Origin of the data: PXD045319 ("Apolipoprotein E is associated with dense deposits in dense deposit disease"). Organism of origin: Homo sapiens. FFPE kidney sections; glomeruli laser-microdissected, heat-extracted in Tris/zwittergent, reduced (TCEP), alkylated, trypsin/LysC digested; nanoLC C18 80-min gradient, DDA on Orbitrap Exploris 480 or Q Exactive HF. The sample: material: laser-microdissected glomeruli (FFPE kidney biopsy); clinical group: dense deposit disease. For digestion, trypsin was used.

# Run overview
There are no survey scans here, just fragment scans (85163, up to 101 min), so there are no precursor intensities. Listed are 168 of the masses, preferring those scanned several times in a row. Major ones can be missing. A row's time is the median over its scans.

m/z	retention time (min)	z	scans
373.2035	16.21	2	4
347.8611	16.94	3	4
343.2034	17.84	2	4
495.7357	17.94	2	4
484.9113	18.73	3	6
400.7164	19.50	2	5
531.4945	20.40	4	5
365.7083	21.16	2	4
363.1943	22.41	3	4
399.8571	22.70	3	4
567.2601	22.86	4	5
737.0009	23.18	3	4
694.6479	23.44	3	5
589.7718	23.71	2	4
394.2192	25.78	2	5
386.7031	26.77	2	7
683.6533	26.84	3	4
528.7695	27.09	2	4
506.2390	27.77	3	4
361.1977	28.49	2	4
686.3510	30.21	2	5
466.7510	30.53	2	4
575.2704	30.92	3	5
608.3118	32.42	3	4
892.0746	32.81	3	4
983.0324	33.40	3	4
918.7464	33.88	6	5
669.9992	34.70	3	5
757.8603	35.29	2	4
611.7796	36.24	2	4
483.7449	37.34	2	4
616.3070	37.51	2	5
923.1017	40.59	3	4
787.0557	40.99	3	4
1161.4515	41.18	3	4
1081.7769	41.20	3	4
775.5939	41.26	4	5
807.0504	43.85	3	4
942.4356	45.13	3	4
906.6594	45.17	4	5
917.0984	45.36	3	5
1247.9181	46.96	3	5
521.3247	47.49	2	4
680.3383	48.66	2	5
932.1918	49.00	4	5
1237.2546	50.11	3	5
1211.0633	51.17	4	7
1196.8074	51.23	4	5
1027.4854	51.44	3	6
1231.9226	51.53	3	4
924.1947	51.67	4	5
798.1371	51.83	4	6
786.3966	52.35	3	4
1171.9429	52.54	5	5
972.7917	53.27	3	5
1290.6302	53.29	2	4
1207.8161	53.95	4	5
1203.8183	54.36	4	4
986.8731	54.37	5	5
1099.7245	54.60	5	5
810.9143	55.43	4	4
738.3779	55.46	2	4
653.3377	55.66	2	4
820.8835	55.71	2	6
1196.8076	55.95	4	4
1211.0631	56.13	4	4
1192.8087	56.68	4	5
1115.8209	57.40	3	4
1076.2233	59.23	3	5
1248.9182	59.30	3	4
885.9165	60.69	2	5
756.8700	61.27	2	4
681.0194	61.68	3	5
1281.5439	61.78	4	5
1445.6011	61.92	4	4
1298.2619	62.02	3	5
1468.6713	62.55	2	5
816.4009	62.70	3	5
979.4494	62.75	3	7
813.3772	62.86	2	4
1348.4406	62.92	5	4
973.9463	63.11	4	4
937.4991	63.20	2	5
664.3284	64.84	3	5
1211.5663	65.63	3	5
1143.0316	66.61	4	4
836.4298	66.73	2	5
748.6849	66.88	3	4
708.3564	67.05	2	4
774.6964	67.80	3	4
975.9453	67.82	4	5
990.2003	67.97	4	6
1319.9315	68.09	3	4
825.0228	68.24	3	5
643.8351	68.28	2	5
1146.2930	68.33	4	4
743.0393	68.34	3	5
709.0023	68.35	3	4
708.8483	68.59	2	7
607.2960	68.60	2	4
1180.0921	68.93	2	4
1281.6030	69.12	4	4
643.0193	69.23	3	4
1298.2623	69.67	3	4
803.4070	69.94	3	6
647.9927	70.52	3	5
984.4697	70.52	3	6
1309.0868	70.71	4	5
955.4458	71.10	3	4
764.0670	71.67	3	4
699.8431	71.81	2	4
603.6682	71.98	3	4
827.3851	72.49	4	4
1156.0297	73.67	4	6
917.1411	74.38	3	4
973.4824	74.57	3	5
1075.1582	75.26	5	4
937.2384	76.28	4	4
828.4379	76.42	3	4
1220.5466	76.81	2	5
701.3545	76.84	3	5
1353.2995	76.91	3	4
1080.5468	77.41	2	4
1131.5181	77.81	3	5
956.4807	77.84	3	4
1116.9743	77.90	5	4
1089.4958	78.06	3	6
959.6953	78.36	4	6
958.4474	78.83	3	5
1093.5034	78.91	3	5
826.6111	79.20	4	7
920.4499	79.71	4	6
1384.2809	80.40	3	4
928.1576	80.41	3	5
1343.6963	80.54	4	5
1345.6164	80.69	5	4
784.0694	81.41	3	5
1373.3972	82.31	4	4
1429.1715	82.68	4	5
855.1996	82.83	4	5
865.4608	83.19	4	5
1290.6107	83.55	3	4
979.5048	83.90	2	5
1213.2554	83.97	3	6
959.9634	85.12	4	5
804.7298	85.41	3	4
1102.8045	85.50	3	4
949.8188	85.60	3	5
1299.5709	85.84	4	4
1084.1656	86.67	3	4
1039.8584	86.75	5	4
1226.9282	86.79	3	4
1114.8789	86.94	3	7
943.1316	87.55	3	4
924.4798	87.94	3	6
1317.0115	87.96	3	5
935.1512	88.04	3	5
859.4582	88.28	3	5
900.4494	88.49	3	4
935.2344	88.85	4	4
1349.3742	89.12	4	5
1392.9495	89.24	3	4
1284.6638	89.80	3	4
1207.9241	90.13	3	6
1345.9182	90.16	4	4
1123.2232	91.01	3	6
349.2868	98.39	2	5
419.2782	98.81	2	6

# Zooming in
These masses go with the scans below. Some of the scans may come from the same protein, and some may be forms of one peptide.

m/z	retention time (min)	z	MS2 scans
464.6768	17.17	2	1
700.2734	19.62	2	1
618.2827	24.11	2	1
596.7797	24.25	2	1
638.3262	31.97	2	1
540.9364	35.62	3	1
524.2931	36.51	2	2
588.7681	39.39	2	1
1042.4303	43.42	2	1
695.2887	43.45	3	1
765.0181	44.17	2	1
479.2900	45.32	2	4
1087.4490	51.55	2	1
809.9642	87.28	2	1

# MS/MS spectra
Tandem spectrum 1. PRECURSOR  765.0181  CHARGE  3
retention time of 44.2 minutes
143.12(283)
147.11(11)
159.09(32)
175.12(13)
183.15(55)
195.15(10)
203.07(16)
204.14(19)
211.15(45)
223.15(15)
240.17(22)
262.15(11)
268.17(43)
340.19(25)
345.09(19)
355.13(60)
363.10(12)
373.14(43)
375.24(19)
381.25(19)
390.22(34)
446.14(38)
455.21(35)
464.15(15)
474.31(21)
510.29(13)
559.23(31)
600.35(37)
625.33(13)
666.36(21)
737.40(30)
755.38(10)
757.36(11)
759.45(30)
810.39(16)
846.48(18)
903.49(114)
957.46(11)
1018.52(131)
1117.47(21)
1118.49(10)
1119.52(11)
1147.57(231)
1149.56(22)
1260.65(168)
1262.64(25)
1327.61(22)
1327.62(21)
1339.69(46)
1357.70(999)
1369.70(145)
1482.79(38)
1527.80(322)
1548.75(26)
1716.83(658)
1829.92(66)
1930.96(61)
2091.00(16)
Rank 1: DSC[Carbamidomethyl]TLPASAEK[Methyl]AC[Carbamidomethyl]GAC[Carbamidomethyl]PLWGK
Conf.: 70%
Could also be: DSC[Carbamidomethyl]TLPASAE[Methyl]KAC[Carbamidomethyl]GAC[Carbamidomethyl]PLWGK (prob. 15%)
The site of the modification is ambiguous.
Protein: Complement component C7 (C7, P10643)
Peak identities (first sequence):
143.12(283) ?
147.11(11) y1
159.09(32) immonium W
175.12(13) ?
183.15(55) ?
195.15(10) ?
203.07(16) b2
204.14(19) y2
211.15(45) ?
223.15(15) ?
240.17(22) ?
262.15(11) ?
268.17(43) ?
340.19(25) ?
345.09(19) b3-H2O
355.13(60) ?
363.10(12) b3
373.14(43) ?
375.24(19) ?
381.25(19) ?
390.22(34) y3
446.14(38) b4-H2O
455.21(35) ?
464.15(15) b4
474.31(21) ?
510.29(13) ?
559.23(31) b5-H2O
600.35(37) y5
625.33(13) ?
666.36(21) ?
737.40(30) ?
755.38(10) ?
757.36(11) ?
759.45(30) ?
810.39(16) y15++
846.48(18) ?
903.49(114) ?
957.46(11) y18-NH3++
1018.52(131) ?
1117.47(21) ?
1118.49(10) ?
1119.52(11) y10
1147.57(231) ?
1149.56(22) ?
1260.65(168) ?
1262.64(25) ?
1327.61(22) ?
1327.62(21) ?
1339.69(46) ?
1357.70(999) ?
1369.70(145) ?
1482.79(38) ?
1527.80(322) ?
1548.75(26) y14
1716.83(658) y16
1829.92(66) y17
1930.96(61) y18
2091.00(16) y19

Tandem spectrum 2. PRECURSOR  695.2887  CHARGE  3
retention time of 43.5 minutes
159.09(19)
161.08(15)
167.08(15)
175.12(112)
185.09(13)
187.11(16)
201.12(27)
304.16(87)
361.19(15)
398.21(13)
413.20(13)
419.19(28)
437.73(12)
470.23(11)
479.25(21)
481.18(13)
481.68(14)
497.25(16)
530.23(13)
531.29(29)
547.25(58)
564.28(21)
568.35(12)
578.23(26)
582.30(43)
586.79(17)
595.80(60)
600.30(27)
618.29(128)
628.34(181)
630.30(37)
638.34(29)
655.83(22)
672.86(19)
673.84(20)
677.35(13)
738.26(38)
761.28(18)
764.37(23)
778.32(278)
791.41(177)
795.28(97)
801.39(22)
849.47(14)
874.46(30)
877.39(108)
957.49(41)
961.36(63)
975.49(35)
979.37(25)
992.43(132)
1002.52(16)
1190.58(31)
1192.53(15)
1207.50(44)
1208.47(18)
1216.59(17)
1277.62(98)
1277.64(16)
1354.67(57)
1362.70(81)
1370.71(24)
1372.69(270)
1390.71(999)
Rank 1: [Carbamidomethyl]-MPYEC[Carbamidomethyl]GPSLDVC[Carbamidomethyl]AQDER
Conf.: 70%
Could also be: none in contention
Protein: Complement component C7 (C7, P10643), if the peptide is right
Peak identities:
159.09(19) ?
161.08(15) a1
167.08(15) ?
175.12(112) y1
185.09(13) ?
187.11(16) ?
201.12(27) ?
304.16(87) y2
361.19(15) ?
398.21(13) ?
413.20(13) int PSLD
419.19(28) y3
437.73(12) ?
470.23(11) ?
479.25(21) ?
481.18(13) ?
481.68(14) ?
497.25(16) ?
530.23(13) ?
531.29(29) ?
547.25(58) y4
564.28(21) ?
568.35(12) ?
578.23(26) b4
582.30(43) ?
586.79(17) ?
595.80(60) ?
600.30(27) ?
618.29(128) y5
628.34(181) ?
630.30(37) ?
638.34(29) ?
655.83(22) ?
672.86(19) ?
673.84(20) ?
677.35(13) ?
738.26(38) b5
761.28(18) ?
764.37(23) ?
778.32(278) y6
791.41(177) ?
795.28(97) b6
801.39(22) ?
849.47(14) ?
874.46(30) ?
877.39(108) y7
957.49(41) ?
961.36(63) b8-H2O
975.49(35) ?
979.37(25) b8
992.43(132) y8
1002.52(16) ?
1190.58(31) ?
1192.53(15) y10
1207.50(44) ?
1208.47(18) ?
1216.59(17) ?
1277.62(98) ?
1277.64(16) ?
1354.67(57) ?
1362.70(81) ?
1370.71(24) ?
1372.69(270) ?
1390.71(999) ?

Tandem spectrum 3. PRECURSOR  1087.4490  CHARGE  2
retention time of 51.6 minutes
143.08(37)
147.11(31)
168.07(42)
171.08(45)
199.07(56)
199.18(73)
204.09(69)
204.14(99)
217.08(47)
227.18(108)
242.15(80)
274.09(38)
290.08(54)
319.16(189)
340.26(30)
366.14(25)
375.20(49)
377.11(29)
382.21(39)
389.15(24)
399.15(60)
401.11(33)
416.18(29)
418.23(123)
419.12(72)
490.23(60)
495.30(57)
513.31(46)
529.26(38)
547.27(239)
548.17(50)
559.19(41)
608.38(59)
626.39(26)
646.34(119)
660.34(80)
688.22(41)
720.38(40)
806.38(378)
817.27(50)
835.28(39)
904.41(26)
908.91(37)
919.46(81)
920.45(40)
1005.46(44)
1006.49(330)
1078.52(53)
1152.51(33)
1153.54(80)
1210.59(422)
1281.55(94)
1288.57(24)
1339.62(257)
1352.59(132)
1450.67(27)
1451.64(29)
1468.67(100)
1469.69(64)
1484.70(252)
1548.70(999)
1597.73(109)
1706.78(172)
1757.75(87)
Rank 1: EASEC[Carbamidomethyl]EEEGFSIC[Carbamidomethyl]VEVN[Deamidated]GK
Conf.: 98%
Could also be: none in contention
Protein: Complement component C7 (C7, P10643)
Peak identities:
143.08(37) ?
147.11(31) y1
168.07(42) ?
171.08(45) ?
199.07(56) int SE-H2O
199.18(73) ?
204.09(69) ?
204.14(99) y2
217.08(47) int SE
227.18(108) ?
242.15(80) ?
274.09(38) ?
290.08(54) int EC[Carbamidomethyl]
319.16(189) y3
340.26(30) ?
366.14(25) ?
375.20(49) ?
377.11(29) int SEC[Carbamidomethyl]
382.21(39) ?
389.15(24) int C[Carbamidomethyl]VE
399.15(60) b4-H2O
401.11(33) ?
416.18(29) ?
418.23(123) y4
419.12(72) int EC[Carbamidomethyl]E
490.23(60) ?
495.30(57) ?
513.31(46) ?
529.26(38) y5-H2O
547.27(239) y5
548.17(50) int EC[Carbamidomethyl]EE
559.19(41) b5-H2O
608.38(59) ?
626.39(26) ?
646.34(119) y6
660.34(80) ?
688.22(41) b6-H2O
720.38(40) ?
806.38(378) y7
817.27(50) b7-H2O
835.28(39) b7
904.41(26) ?
908.91(37) ?
919.46(81) y8
920.45(40) ?
1005.46(44) ?
1006.49(330) y9
1078.52(53) ?
1152.51(33) ?
1153.54(80) y10
1210.59(422) y11
1281.55(94) ?
1288.57(24) ?
1339.62(257) y12
1352.59(132) ?
1450.67(27) y13-H2O
1451.64(29) y13-NH3
1468.67(100) y13
1469.69(64) ?
1484.70(252) ?
1548.70(999) ?
1597.73(109) y14
1706.78(172) ?
1757.75(87) y15

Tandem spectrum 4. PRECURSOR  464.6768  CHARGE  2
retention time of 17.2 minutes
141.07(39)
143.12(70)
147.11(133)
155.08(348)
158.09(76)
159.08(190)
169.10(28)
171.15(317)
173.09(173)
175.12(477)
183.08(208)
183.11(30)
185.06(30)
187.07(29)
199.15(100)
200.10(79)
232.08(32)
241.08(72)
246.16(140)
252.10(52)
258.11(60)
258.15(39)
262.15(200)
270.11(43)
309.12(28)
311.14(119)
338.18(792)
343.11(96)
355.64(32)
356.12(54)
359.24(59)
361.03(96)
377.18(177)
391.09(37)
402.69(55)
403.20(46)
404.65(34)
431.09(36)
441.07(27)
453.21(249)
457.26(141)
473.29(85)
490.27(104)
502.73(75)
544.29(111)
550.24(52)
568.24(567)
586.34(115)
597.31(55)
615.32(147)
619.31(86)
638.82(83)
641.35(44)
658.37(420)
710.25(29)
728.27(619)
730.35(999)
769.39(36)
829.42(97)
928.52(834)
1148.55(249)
Rank 1: EAC[Carbamidomethyl]DDYR
Conf.: 98%
Could also be: none in contention
Protein: Matrix Gla protein (MGP, P08493)
Peak identities:
141.07(39) ?
143.12(70) ?
147.11(133) ?
155.08(348) ?
158.09(76) y1-NH3
159.08(190) ?
169.10(28) ?
171.15(317) ?
173.09(173) a2
175.12(477) y1
183.08(208) b2-H2O
183.11(30) ?
185.06(30) ?
187.07(29) ?
199.15(100) ?
200.10(79) ?
232.08(32) ?
241.08(72) ?
246.16(140) ?
252.10(52) ?
258.11(60) ?
258.15(39) ?
262.15(200) ?
270.11(43) ?
309.12(28) ?
311.14(119) ?
338.18(792) y2
343.11(96) b3-H2O
355.64(32) y5-H2O++
356.12(54) y5-NH3++
359.24(59) ?
361.03(96) ?
377.18(177) ?
391.09(37) int C[Carbamidomethyl]DD
402.69(55) ?
403.20(46) ?
404.65(34) ?
431.09(36) ?
441.07(27) ?
453.21(249) y3
457.26(141) ?
473.29(85) ?
490.27(104) ?
502.73(75) ?
544.29(111) ?
550.24(52) ?
568.24(567) y4
586.34(115) ?
597.31(55) ?
615.32(147) ?
619.31(86) ?
638.82(83) ?
641.35(44) ?
658.37(420) ?
710.25(29) ?
728.27(619) y5
730.35(999) ?
769.39(36) ?
829.42(97) ?
928.52(834) ?
1148.55(249) ?
Probably co-isolated: VVDASPGQR (2+), giving 199.15 is b2; 457.26 is y4; 544.29 is y5; 615.32 is y6; 730.35 is y7; 829.42 is y8

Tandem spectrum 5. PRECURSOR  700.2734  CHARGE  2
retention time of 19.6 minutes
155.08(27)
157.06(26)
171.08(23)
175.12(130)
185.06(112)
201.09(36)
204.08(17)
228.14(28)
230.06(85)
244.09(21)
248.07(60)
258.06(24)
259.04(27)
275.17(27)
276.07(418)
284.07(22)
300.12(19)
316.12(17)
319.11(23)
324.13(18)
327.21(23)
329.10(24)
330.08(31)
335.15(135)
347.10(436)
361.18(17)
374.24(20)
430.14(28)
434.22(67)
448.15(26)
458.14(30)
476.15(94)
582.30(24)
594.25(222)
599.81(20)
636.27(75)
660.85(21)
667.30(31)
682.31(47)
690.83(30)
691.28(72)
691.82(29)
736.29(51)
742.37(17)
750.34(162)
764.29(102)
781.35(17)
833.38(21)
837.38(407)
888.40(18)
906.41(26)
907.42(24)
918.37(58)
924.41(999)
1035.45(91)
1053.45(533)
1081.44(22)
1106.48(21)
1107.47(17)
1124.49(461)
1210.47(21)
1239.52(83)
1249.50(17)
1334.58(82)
Rank 1: C[Carbamidomethyl]DAESSK[Formyl]C[Carbamidomethyl]VC[Carbamidomethyl]R
Conf.: 90%
Could also be: none in contention
Protein: Complement component C7 (C7, P10643)
Peak identities:
155.08(27) ?
157.06(26) ?
171.08(23) ?
175.12(130) y1
185.06(112) ?
201.09(36) int AE
204.08(17) ?
228.14(28) ?
230.06(85) ?
244.09(21) ?
248.07(60) a2
258.06(24) b2-H2O
259.04(27) ?
275.17(27) ?
276.07(418) b2
284.07(22) ?
300.12(19) ?
316.12(17) int DAE
319.11(23) a3
324.13(18) ?
327.21(23) ?
329.10(24) b3-H2O
330.08(31) ?
335.15(135) y2
347.10(436) b3
361.18(17) ?
374.24(20) ?
430.14(28) ?
434.22(67) y3
448.15(26) ?
458.14(30) b4-H2O
476.15(94) b4
582.30(24) ?
594.25(222) y4
599.81(20) ?
636.27(75) ?
660.85(21) ?
667.30(31) ?
682.31(47) ?
690.83(30) ?
691.28(72) p-H2O++
691.82(29) ?
736.29(51) ?
742.37(17) ?
750.34(162) y5
764.29(102) ?
781.35(17) ?
833.38(21) ?
837.38(407) y6
888.40(18) ?
906.41(26) ?
907.42(24) ?
918.37(58) ?
924.41(999) y7
1035.45(91) y8-H2O
1053.45(533) y8
1081.44(22) ?
1106.48(21) y9-H2O
1107.47(17) y9-NH3
1124.49(461) y9
1210.47(21) ?
1239.52(83) y10
1249.50(17) ?
1334.58(82) ?

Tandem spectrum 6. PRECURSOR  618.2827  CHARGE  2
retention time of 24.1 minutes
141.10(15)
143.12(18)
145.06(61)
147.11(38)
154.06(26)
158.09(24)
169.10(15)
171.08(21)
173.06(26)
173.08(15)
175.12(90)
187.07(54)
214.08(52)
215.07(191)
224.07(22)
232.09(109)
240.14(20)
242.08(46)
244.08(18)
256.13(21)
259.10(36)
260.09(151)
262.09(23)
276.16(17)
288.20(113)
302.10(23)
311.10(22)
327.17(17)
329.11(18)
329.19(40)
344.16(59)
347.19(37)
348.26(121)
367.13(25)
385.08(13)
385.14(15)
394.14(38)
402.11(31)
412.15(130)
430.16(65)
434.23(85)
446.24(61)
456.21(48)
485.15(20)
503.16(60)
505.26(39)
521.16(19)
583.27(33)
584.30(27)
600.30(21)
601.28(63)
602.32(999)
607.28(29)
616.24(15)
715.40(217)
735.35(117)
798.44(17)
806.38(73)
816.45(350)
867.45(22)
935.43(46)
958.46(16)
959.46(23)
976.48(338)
Rank 1: [Carbamidomethyl]-DSC[Carbamidomethyl]TLPASAEK
Conf.: 85%
Could also be: none in contention
Protein: Complement component C7 (C7, P10643)
Peak identities:
141.10(15) int PA-CO
143.12(18) ?
145.06(61) a1
147.11(38) y1
154.06(26) ?
158.09(24) ?
169.10(15) int PA
171.08(21) ?
173.06(26) b1
173.08(15) ?
175.12(90) ?
187.07(54) ?
214.08(52) ?
215.07(191) ?
224.07(22) ?
232.09(109) a2
240.14(20) ?
242.08(46) b2-H2O
244.08(18) int C[Carbamidomethyl]T-H2O
256.13(21) int PAS
259.10(36) ?
260.09(151) b2
262.09(23) int C[Carbamidomethyl]T
276.16(17) y2
288.20(113) ?
302.10(23) ?
311.10(22) ?
327.17(17) int PASA
329.11(18) ?
329.19(40) ?
344.16(59) ?
347.19(37) y3
348.26(121) ?
367.13(25) ?
385.08(13) ?
385.14(15) ?
394.14(38) ?
402.11(31) b3-H2O
412.15(130) ?
430.16(65) ?
434.23(85) y4
446.24(61) ?
456.21(48) int PASAE
485.15(20) ?
503.16(60) b4-H2O
505.26(39) y5
521.16(19) b4
583.27(33) ?
584.30(27) y6-H2O
600.30(21) ?
601.28(63) ?
602.32(999) y6
607.28(29) ?
616.24(15) b5-H2O
715.40(217) y7
735.35(117) ?
798.44(17) y8-H2O
806.38(73) ?
816.45(350) y8
867.45(22) ?
935.43(46) ?
958.46(16) ?
959.46(23) y9-NH3
976.48(338) y9

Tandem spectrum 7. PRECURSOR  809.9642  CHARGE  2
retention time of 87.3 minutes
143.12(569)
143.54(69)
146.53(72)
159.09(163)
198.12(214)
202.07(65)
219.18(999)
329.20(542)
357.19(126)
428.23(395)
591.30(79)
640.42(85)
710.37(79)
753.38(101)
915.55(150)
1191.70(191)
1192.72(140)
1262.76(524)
Rank 1: [Carbamidomethyl]-LWAYLTIQELLAK
Conf.: 35%
Could also be: none in contention
Protein: Inter-alpha-trypsin inhibitor heavy chain H1 (ITIH1, P19827), if the peptide is right
Peak identities:
143.12(569) a1
143.54(69) ?
146.53(72) ?
159.09(163) immonium W
198.12(214) ?
202.07(65) ?
219.18(999) ?
329.20(542) a2
357.19(126) b2
428.23(395) b3
591.30(79) b4
640.42(85) ?
710.37(79) ?
753.38(101) ?
915.55(150) y8
1191.70(191) y10
1192.72(140) ?
1262.76(524) y11

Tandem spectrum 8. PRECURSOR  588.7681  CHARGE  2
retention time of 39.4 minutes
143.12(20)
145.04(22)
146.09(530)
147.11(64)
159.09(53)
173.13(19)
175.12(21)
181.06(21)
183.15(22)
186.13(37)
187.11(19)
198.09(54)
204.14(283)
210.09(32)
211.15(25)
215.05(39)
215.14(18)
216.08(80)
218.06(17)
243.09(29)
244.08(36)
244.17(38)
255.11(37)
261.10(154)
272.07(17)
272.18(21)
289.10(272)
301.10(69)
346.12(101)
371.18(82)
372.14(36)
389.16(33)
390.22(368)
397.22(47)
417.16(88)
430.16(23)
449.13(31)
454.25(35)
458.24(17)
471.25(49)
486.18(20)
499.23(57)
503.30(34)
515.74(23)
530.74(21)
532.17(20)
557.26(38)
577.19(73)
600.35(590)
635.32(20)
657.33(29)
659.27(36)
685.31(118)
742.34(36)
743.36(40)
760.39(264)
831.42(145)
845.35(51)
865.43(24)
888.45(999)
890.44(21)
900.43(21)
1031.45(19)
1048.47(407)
Rank 1: [Carbamidomethyl]-AC[Carbamidomethyl]GAC[Carbamidomethyl]PLWGK
Conf.: 85%
Could also be: none in contention
Protein: Complement component C7 (C7, P10643)
Peak identities:
143.12(20) ?
145.04(22) ?
146.09(530) ?
147.11(64) y1
159.09(53) immonium W
173.13(19) ?
175.12(21) ?
181.06(21) ?
183.15(22) int PL-CO
186.13(37) y2-H2O
187.11(19) y2-NH3
198.09(54) ?
204.14(283) y2
210.09(32) ?
211.15(25) int PL
215.05(39) ?
215.14(18) ?
216.08(80) ?
218.06(17) int C[Carbamidomethyl]G
243.09(29) ?
244.08(36) ?
244.17(38) ?
255.11(37) ?
261.10(154) a2
272.07(17) ?
272.18(21) ?
289.10(272) b2
301.10(69) ?
346.12(101) b3
371.18(82) int C[Carbamidomethyl]PL
372.14(36) ?
389.16(33) a4
390.22(368) y3
397.22(47) int PLW
417.16(88) b4
430.16(23) ?
449.13(31) int C[Carbamidomethyl]GAC[Carbamidomethyl]
454.25(35) int PLWG
458.24(17) ?
471.25(49) ?
486.18(20) ?
499.23(57) ?
503.30(34) y4
515.74(23) ?
530.74(21) ?
532.17(20) ?
557.26(38) int C[Carbamidomethyl]PLW
577.19(73) b5
600.35(590) y5
635.32(20) ?
657.33(29) ?
659.27(36) ?
685.31(118) ?
742.34(36) ?
743.36(40) y6-NH3
760.39(264) y6
831.42(145) y7
845.35(51) ?
865.43(24) ?
888.45(999) y8
890.44(21) ?
900.43(21) ?
1031.45(19) y9-NH3
1048.47(407) y9

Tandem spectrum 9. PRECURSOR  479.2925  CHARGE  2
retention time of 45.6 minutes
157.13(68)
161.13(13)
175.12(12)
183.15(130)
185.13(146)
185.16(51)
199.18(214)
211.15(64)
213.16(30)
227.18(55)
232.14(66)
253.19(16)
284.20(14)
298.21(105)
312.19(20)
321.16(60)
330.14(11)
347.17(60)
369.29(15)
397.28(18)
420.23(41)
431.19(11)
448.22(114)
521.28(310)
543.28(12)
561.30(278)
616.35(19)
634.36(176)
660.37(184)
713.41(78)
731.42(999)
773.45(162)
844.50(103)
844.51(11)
Rank 1: IALVITDGR
Conf.: 90%
Could also be: none in contention
Protein: Collagen alpha-1(VI) chain (COL6A1, P12109)
Peak identities:
157.13(68) a2
161.13(13) ?
175.12(12) y1
183.15(130) ?
185.13(146) b2
185.16(51) ?
199.18(214) ?
211.15(64) ?
213.16(30) ?
227.18(55) ?
232.14(66) y2
253.19(16) ?
284.20(14) int ALV
298.21(105) b3
312.19(20) ?
321.16(60) ?
330.14(11) y3-NH3
347.17(60) y3
369.29(15) a4
397.28(18) b4
420.23(41) ?
431.19(11) y4-NH3
448.22(114) y4
521.28(310) ?
543.28(12) ?
561.30(278) y5
616.35(19) ?
634.36(176) ?
660.37(184) y6
713.41(78) ?
731.42(999) ?
773.45(162) y7
844.50(103) y8
844.51(11) ?

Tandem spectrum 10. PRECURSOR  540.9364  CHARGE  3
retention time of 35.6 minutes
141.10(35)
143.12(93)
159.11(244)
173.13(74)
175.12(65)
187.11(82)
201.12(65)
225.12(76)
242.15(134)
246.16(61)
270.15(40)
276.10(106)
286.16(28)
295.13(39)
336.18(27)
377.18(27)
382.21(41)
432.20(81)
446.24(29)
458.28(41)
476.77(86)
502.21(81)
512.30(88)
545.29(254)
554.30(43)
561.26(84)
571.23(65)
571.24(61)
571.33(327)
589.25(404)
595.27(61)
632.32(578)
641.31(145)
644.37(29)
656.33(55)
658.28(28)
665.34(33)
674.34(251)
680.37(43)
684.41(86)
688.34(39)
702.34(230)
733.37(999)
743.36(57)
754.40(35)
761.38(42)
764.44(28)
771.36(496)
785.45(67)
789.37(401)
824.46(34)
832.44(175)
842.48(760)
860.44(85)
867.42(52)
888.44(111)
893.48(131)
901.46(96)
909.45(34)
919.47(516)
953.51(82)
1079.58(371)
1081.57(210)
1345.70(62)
Rank 1: C[Carbamidomethyl]RGQSISVTSIRPC[Carbamidomethyl]
Conf.: 99%
Could also be: none in contention
Protein: Complement component C7 (C7, P10643)
Peak identities:
141.10(35) ?
143.12(93) ?
159.11(244) int SV-CO
173.13(74) int SI-CO
175.12(65) ?
187.11(82) int SV
201.12(65) int SI
225.12(76) ?
242.15(134) ?
246.16(61) ?
270.15(40) ?
276.10(106) y2
286.16(28) ?
295.13(39) b5++
336.18(27) ?
377.18(27) ?
382.21(41) ?
432.20(81) y3
446.24(29) ?
458.28(41) int TSIR
476.77(86) ?
502.21(81) ?
512.30(88) ?
545.29(254) y4
554.30(43) ?
561.26(84) a5
571.23(65) ?
571.24(61) b5-H2O
571.33(327) ?
589.25(404) b5
595.27(61) ?
632.32(578) y5
641.31(145) ?
644.37(29) ?
656.33(55) ?
658.28(28) ?
665.34(33) ?
674.34(251) a6
680.37(43) ?
684.41(86) ?
688.34(39) ?
702.34(230) b6
733.37(999) y6
743.36(57) ?
754.40(35) ?
761.38(42) a7
764.44(28) ?
771.36(496) b7-H2O
785.45(67) ?
789.37(401) b7
824.46(34) ?
832.44(175) y7
842.48(760) ?
860.44(85) a8
867.42(52) ?
888.44(111) b8
893.48(131) ?
901.46(96) y8-H2O
909.45(34) ?
919.47(516) y8
953.51(82) ?
1079.58(371) ?
1081.57(210) ?
1345.70(62) b12

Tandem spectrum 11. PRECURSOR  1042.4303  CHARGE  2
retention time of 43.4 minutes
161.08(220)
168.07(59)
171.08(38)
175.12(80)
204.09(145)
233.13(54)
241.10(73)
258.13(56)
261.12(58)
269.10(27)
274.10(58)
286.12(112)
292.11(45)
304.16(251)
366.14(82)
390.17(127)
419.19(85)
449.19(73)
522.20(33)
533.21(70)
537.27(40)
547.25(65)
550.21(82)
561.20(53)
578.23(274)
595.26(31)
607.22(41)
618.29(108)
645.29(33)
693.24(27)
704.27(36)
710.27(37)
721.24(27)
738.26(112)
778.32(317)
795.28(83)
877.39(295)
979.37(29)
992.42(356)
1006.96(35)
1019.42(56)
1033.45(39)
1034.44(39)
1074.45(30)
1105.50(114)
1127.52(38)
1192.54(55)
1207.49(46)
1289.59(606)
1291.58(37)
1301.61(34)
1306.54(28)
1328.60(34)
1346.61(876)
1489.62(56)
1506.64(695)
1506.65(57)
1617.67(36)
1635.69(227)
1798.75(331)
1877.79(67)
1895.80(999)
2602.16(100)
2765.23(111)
Rank 1: [Carbamidomethyl]-MPYEC[Carbamidomethyl]GPSLDVC[Carbamidomethyl]AQDER
Conf.: 75%
Could also be: M[Carbamidomethyl]PYEC[Carbamidomethyl]GPSLDVC[Carbamidomethyl]AQDER (prob. 15%)
The site of the modification is ambiguous.
Protein: Complement component C7 (C7, P10643)
Peak identities (first sequence):
161.08(220) a1
168.07(59) ?
171.08(38) ?
175.12(80) y1
204.09(145) ?
233.13(54) int PY-CO
241.10(73) ?
258.13(56) a2
261.12(58) int PY
269.10(27) ?
274.10(58) ?
286.12(112) b2
292.11(45) ?
304.16(251) y2
366.14(82) ?
390.17(127) int PYE
419.19(85) y3
449.19(73) b3
522.20(33) ?
533.21(70) ?
537.27(40) ?
547.25(65) y4
550.21(82) ?
561.20(53) ?
578.23(274) b4
595.26(31) ?
607.22(41) int PYEC[Carbamidomethyl]G
618.29(108) y5
645.29(33) y11++
693.24(27) ?
704.27(36) int PYEC[Carbamidomethyl]GP
710.27(37) a5
721.24(27) ?
738.26(112) b5
778.32(317) y6
795.28(83) b6
877.39(295) y7
979.37(29) b8
992.42(356) y8
1006.96(35) ?
1019.42(56) ?
1033.45(39) ?
1034.44(39) ?
1074.45(30) b9-H2O
1105.50(114) y9
1127.52(38) ?
1192.54(55) y10
1207.49(46) b10
1289.59(606) y11
1291.58(37) ?
1301.61(34) ?
1306.54(28) b11
1328.60(34) y12-H2O
1346.61(876) y12
1489.62(56) y13-NH3
1506.64(695) y13
1506.65(57) ?
1617.67(36) y14-H2O
1635.69(227) y14
1798.75(331) y15
1877.79(67) y16-H2O
1895.80(999) y16
2602.16(100) ?
2765.23(111) ?

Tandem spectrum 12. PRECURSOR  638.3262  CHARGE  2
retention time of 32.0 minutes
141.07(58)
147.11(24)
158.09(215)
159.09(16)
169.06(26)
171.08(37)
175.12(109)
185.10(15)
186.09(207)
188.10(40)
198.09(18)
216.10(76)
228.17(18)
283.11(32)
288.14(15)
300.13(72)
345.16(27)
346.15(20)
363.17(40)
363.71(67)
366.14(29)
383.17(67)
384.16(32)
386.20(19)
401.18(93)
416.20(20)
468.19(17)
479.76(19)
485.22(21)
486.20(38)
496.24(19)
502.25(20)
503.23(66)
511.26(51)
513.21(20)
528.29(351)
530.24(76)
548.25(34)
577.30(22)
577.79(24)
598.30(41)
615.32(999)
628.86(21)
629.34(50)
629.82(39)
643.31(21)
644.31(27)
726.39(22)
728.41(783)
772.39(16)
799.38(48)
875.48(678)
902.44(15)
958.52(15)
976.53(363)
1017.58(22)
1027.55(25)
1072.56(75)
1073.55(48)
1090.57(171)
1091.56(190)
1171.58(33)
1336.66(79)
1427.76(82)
Rank 1: NANTFISPQQR
Conf.: 99%
Could also be: none in contention
Protein: Matrix Gla protein (MGP, P08493)
Peak identities:
141.07(58) ?
147.11(24) ?
158.09(215) a2
159.09(16) ?
169.06(26) b2-NH3
171.08(37) ?
175.12(109) y1
185.10(15) ?
186.09(207) b2
188.10(40) int NT-CO
198.09(18) int NT-H2O
216.10(76) int NT
228.17(18) ?
283.11(32) b3-NH3
288.14(15) ?
300.13(72) b3
345.16(27) int NTF-H2O
346.15(20) ?
363.17(40) int NTF
363.71(67) ?
366.14(29) ?
383.17(67) b4-H2O
384.16(32) b4-NH3
386.20(19) ?
401.18(93) b4
416.20(20) ?
468.19(17) ?
479.76(19) y8-H2O++
485.22(21) ?
486.20(38) ?
496.24(19) ?
502.25(20) ?
503.23(66) ?
511.26(51) y4-NH3
513.21(20) ?
528.29(351) y4
530.24(76) b5-H2O
548.25(34) b5
577.30(22) ?
577.79(24) ?
598.30(41) y5-NH3
615.32(999) y5
628.86(21) ?
629.34(50) ?
629.82(39) ?
643.31(21) ?
644.31(27) b6-NH3
726.39(22) ?
728.41(783) y6
772.39(16) ?
799.38(48) ?
875.48(678) y7
902.44(15) ?
958.52(15) y8-H2O
976.53(363) y8
1017.58(22) ?
1027.55(25) ?
1072.56(75) y9-H2O
1073.55(48) y9-NH3
1090.57(171) y9
1091.56(190) ?
1171.58(33) ?
1336.66(79) ?
1427.76(82) ?

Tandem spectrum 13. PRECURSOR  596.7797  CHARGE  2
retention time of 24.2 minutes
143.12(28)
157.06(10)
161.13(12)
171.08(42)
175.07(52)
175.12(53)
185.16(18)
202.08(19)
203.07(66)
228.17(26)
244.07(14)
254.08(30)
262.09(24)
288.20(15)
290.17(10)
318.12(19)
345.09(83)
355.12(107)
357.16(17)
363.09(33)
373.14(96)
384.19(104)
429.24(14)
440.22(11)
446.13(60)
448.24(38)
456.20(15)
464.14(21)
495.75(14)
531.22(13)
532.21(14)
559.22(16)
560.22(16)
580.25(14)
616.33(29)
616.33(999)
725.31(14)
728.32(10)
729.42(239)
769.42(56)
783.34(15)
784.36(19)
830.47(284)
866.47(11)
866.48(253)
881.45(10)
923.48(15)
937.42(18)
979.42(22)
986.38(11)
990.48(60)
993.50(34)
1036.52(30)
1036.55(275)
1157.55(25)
Rank 1: DSC[Carbamidomethyl]TLPASAEK[Methyl]
Conf.: 90%
Could also be: none in contention
Protein: Complement component C7 (C7, P10643)
Peak identities:
143.12(28) y1-H2O
157.06(10) ?
161.13(12) y1
171.08(42) ?
175.07(52) a2
175.12(53) ?
185.16(18) ?
202.08(19) ?
203.07(66) b2
228.17(26) ?
244.07(14) int C[Carbamidomethyl]T-H2O
254.08(30) ?
262.09(24) int C[Carbamidomethyl]T
288.20(15) ?
290.17(10) y2
318.12(19) ?
345.09(83) b3-H2O
355.12(107) ?
357.16(17) ?
363.09(33) b3
373.14(96) ?
384.19(104) ?
429.24(14) ?
440.22(11) ?
446.13(60) b4-H2O
448.24(38) y4
456.20(15) ?
464.14(21) b4
495.75(14) y9++
531.22(13) ?
532.21(14) ?
559.22(16) b5-H2O
560.22(16) ?
580.25(14) ?
616.33(29) ?
616.33(999) y6
725.31(14) ?
728.32(10) ?
729.42(239) y7
769.42(56) ?
783.34(15) ?
784.36(19) ?
830.47(284) y8
866.47(11) ?
866.48(253) ?
881.45(10) ?
923.48(15) ?
937.42(18) ?
979.42(22) ?
986.38(11) ?
990.48(60) y9
993.50(34) ?
1036.52(30) ?
1036.55(275) ?
1157.55(25) ?

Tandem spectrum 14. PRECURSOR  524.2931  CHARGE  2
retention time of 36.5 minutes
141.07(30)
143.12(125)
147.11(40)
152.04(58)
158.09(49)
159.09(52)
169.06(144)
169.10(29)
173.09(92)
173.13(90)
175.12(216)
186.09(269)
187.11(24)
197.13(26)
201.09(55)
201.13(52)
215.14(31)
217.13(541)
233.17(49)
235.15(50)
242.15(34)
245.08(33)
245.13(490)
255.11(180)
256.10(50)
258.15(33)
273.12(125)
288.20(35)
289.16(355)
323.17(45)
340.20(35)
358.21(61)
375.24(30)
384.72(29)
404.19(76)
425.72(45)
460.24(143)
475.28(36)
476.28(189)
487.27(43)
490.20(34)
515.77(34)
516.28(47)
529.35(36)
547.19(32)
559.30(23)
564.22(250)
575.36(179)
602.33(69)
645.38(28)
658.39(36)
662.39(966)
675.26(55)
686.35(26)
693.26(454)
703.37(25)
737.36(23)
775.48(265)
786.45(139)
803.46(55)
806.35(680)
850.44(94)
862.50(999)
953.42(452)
Rank 1: GQSISVTSIR
Conf.: 99%
Could also be: none in contention
Protein: Complement component C7 (C7, P10643)
Peak identities:
141.07(30) ?
143.12(125) ?
147.11(40) ?
152.04(58) ?
158.09(49) a2
159.09(52) ?
169.06(144) b2-NH3
169.10(29) int SV-H2O
173.09(92) ?
173.13(90) int SI-CO
175.12(216) y1
186.09(269) b2
187.11(24) int SV
197.13(26) ?
201.09(55) ?
201.13(52) int SI
215.14(31) ?
217.13(541) ?
233.17(49) ?
235.15(50) ?
242.15(34) ?
245.08(33) ?
245.13(490) a3
255.11(180) b3-H2O
256.10(50) b3-NH3
258.15(33) ?
273.12(125) b3
288.20(35) y2
289.16(355) ?
323.17(45) ?
340.20(35) ?
358.21(61) y3-NH3
375.24(30) y3
384.72(29) ?
404.19(76) ?
425.72(45) ?
460.24(143) ?
475.28(36) ?
476.28(189) y4
487.27(43) y9-NH3++
490.20(34) ?
515.77(34) ?
516.28(47) ?
529.35(36) ?
547.19(32) ?
559.30(23) ?
564.22(250) ?
575.36(179) y5
602.33(69) ?
645.38(28) ?
658.39(36) ?
662.39(966) y6
675.26(55) ?
686.35(26) ?
693.26(454) ?
703.37(25) ?
737.36(23) ?
775.48(265) y7
786.45(139) ?
803.46(55) ?
806.35(680) ?
850.44(94) ?
862.50(999) y8
953.42(452) ?

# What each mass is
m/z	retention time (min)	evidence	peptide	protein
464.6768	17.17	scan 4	EAC[Carbamidomethyl]DDYR	MGP
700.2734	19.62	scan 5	C[Carbamidomethyl]DAESSK[Formyl]C[Carbamidomethyl]VC[Carbamidomethyl]R	C7
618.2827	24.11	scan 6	[Carbamidomethyl]-DSC[Carbamidomethyl]TLPASAEK	C7
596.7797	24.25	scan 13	DSC[Carbamidomethyl]TLPASAEK[Methyl]	C7
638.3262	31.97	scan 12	NANTFISPQQR	MGP
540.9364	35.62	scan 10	C[Carbamidomethyl]RGQSISVTSIRPC[Carbamidomethyl]	C7
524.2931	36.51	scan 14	GQSISVTSIR	C7
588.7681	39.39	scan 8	[Carbamidomethyl]-AC[Carbamidomethyl]GAC[Carbamidomethyl]PLWGK	C7
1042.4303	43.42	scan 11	[Carbamidomethyl]-MPYEC[Carbamidomethyl]GPSLDVC[Carbamidomethyl]AQDER (site uncertain)	C7
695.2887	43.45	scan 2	[Carbamidomethyl]-MPYEC[Carbamidomethyl]GPSLDVC[Carbamidomethyl]AQDER (uncertain)	C7, if the peptide is right
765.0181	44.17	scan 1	DSC[Carbamidomethyl]TLPASAEK[Methyl]AC[Carbamidomethyl]GAC[Carbamidomethyl]PLWGK (site uncertain)	C7
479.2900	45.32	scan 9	IALVITDGR	COL6A1
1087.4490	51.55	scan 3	EASEC[Carbamidomethyl]EEEGFSIC[Carbamidomethyl]VEVN[Deamidated]GK	C7
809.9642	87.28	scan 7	[Carbamidomethyl]-LWAYLTIQELLAK (only a guess)	ITIH1, if the peptide is right

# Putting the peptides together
- Scans 1, 3, 5, 6, 8, 10, 11, 13 and 14: 8 peptides of Complement component C7 (C7, P10643). These scans cover residues 717-733, 761-811 and 825-838 of its 843 residues. Scan 2 may belong here too.
- Scans 4 and 12: 2 peptides of Matrix Gla protein (MGP, P08493). These scans cover residues 39-49 and 71-77 of its 103 residues.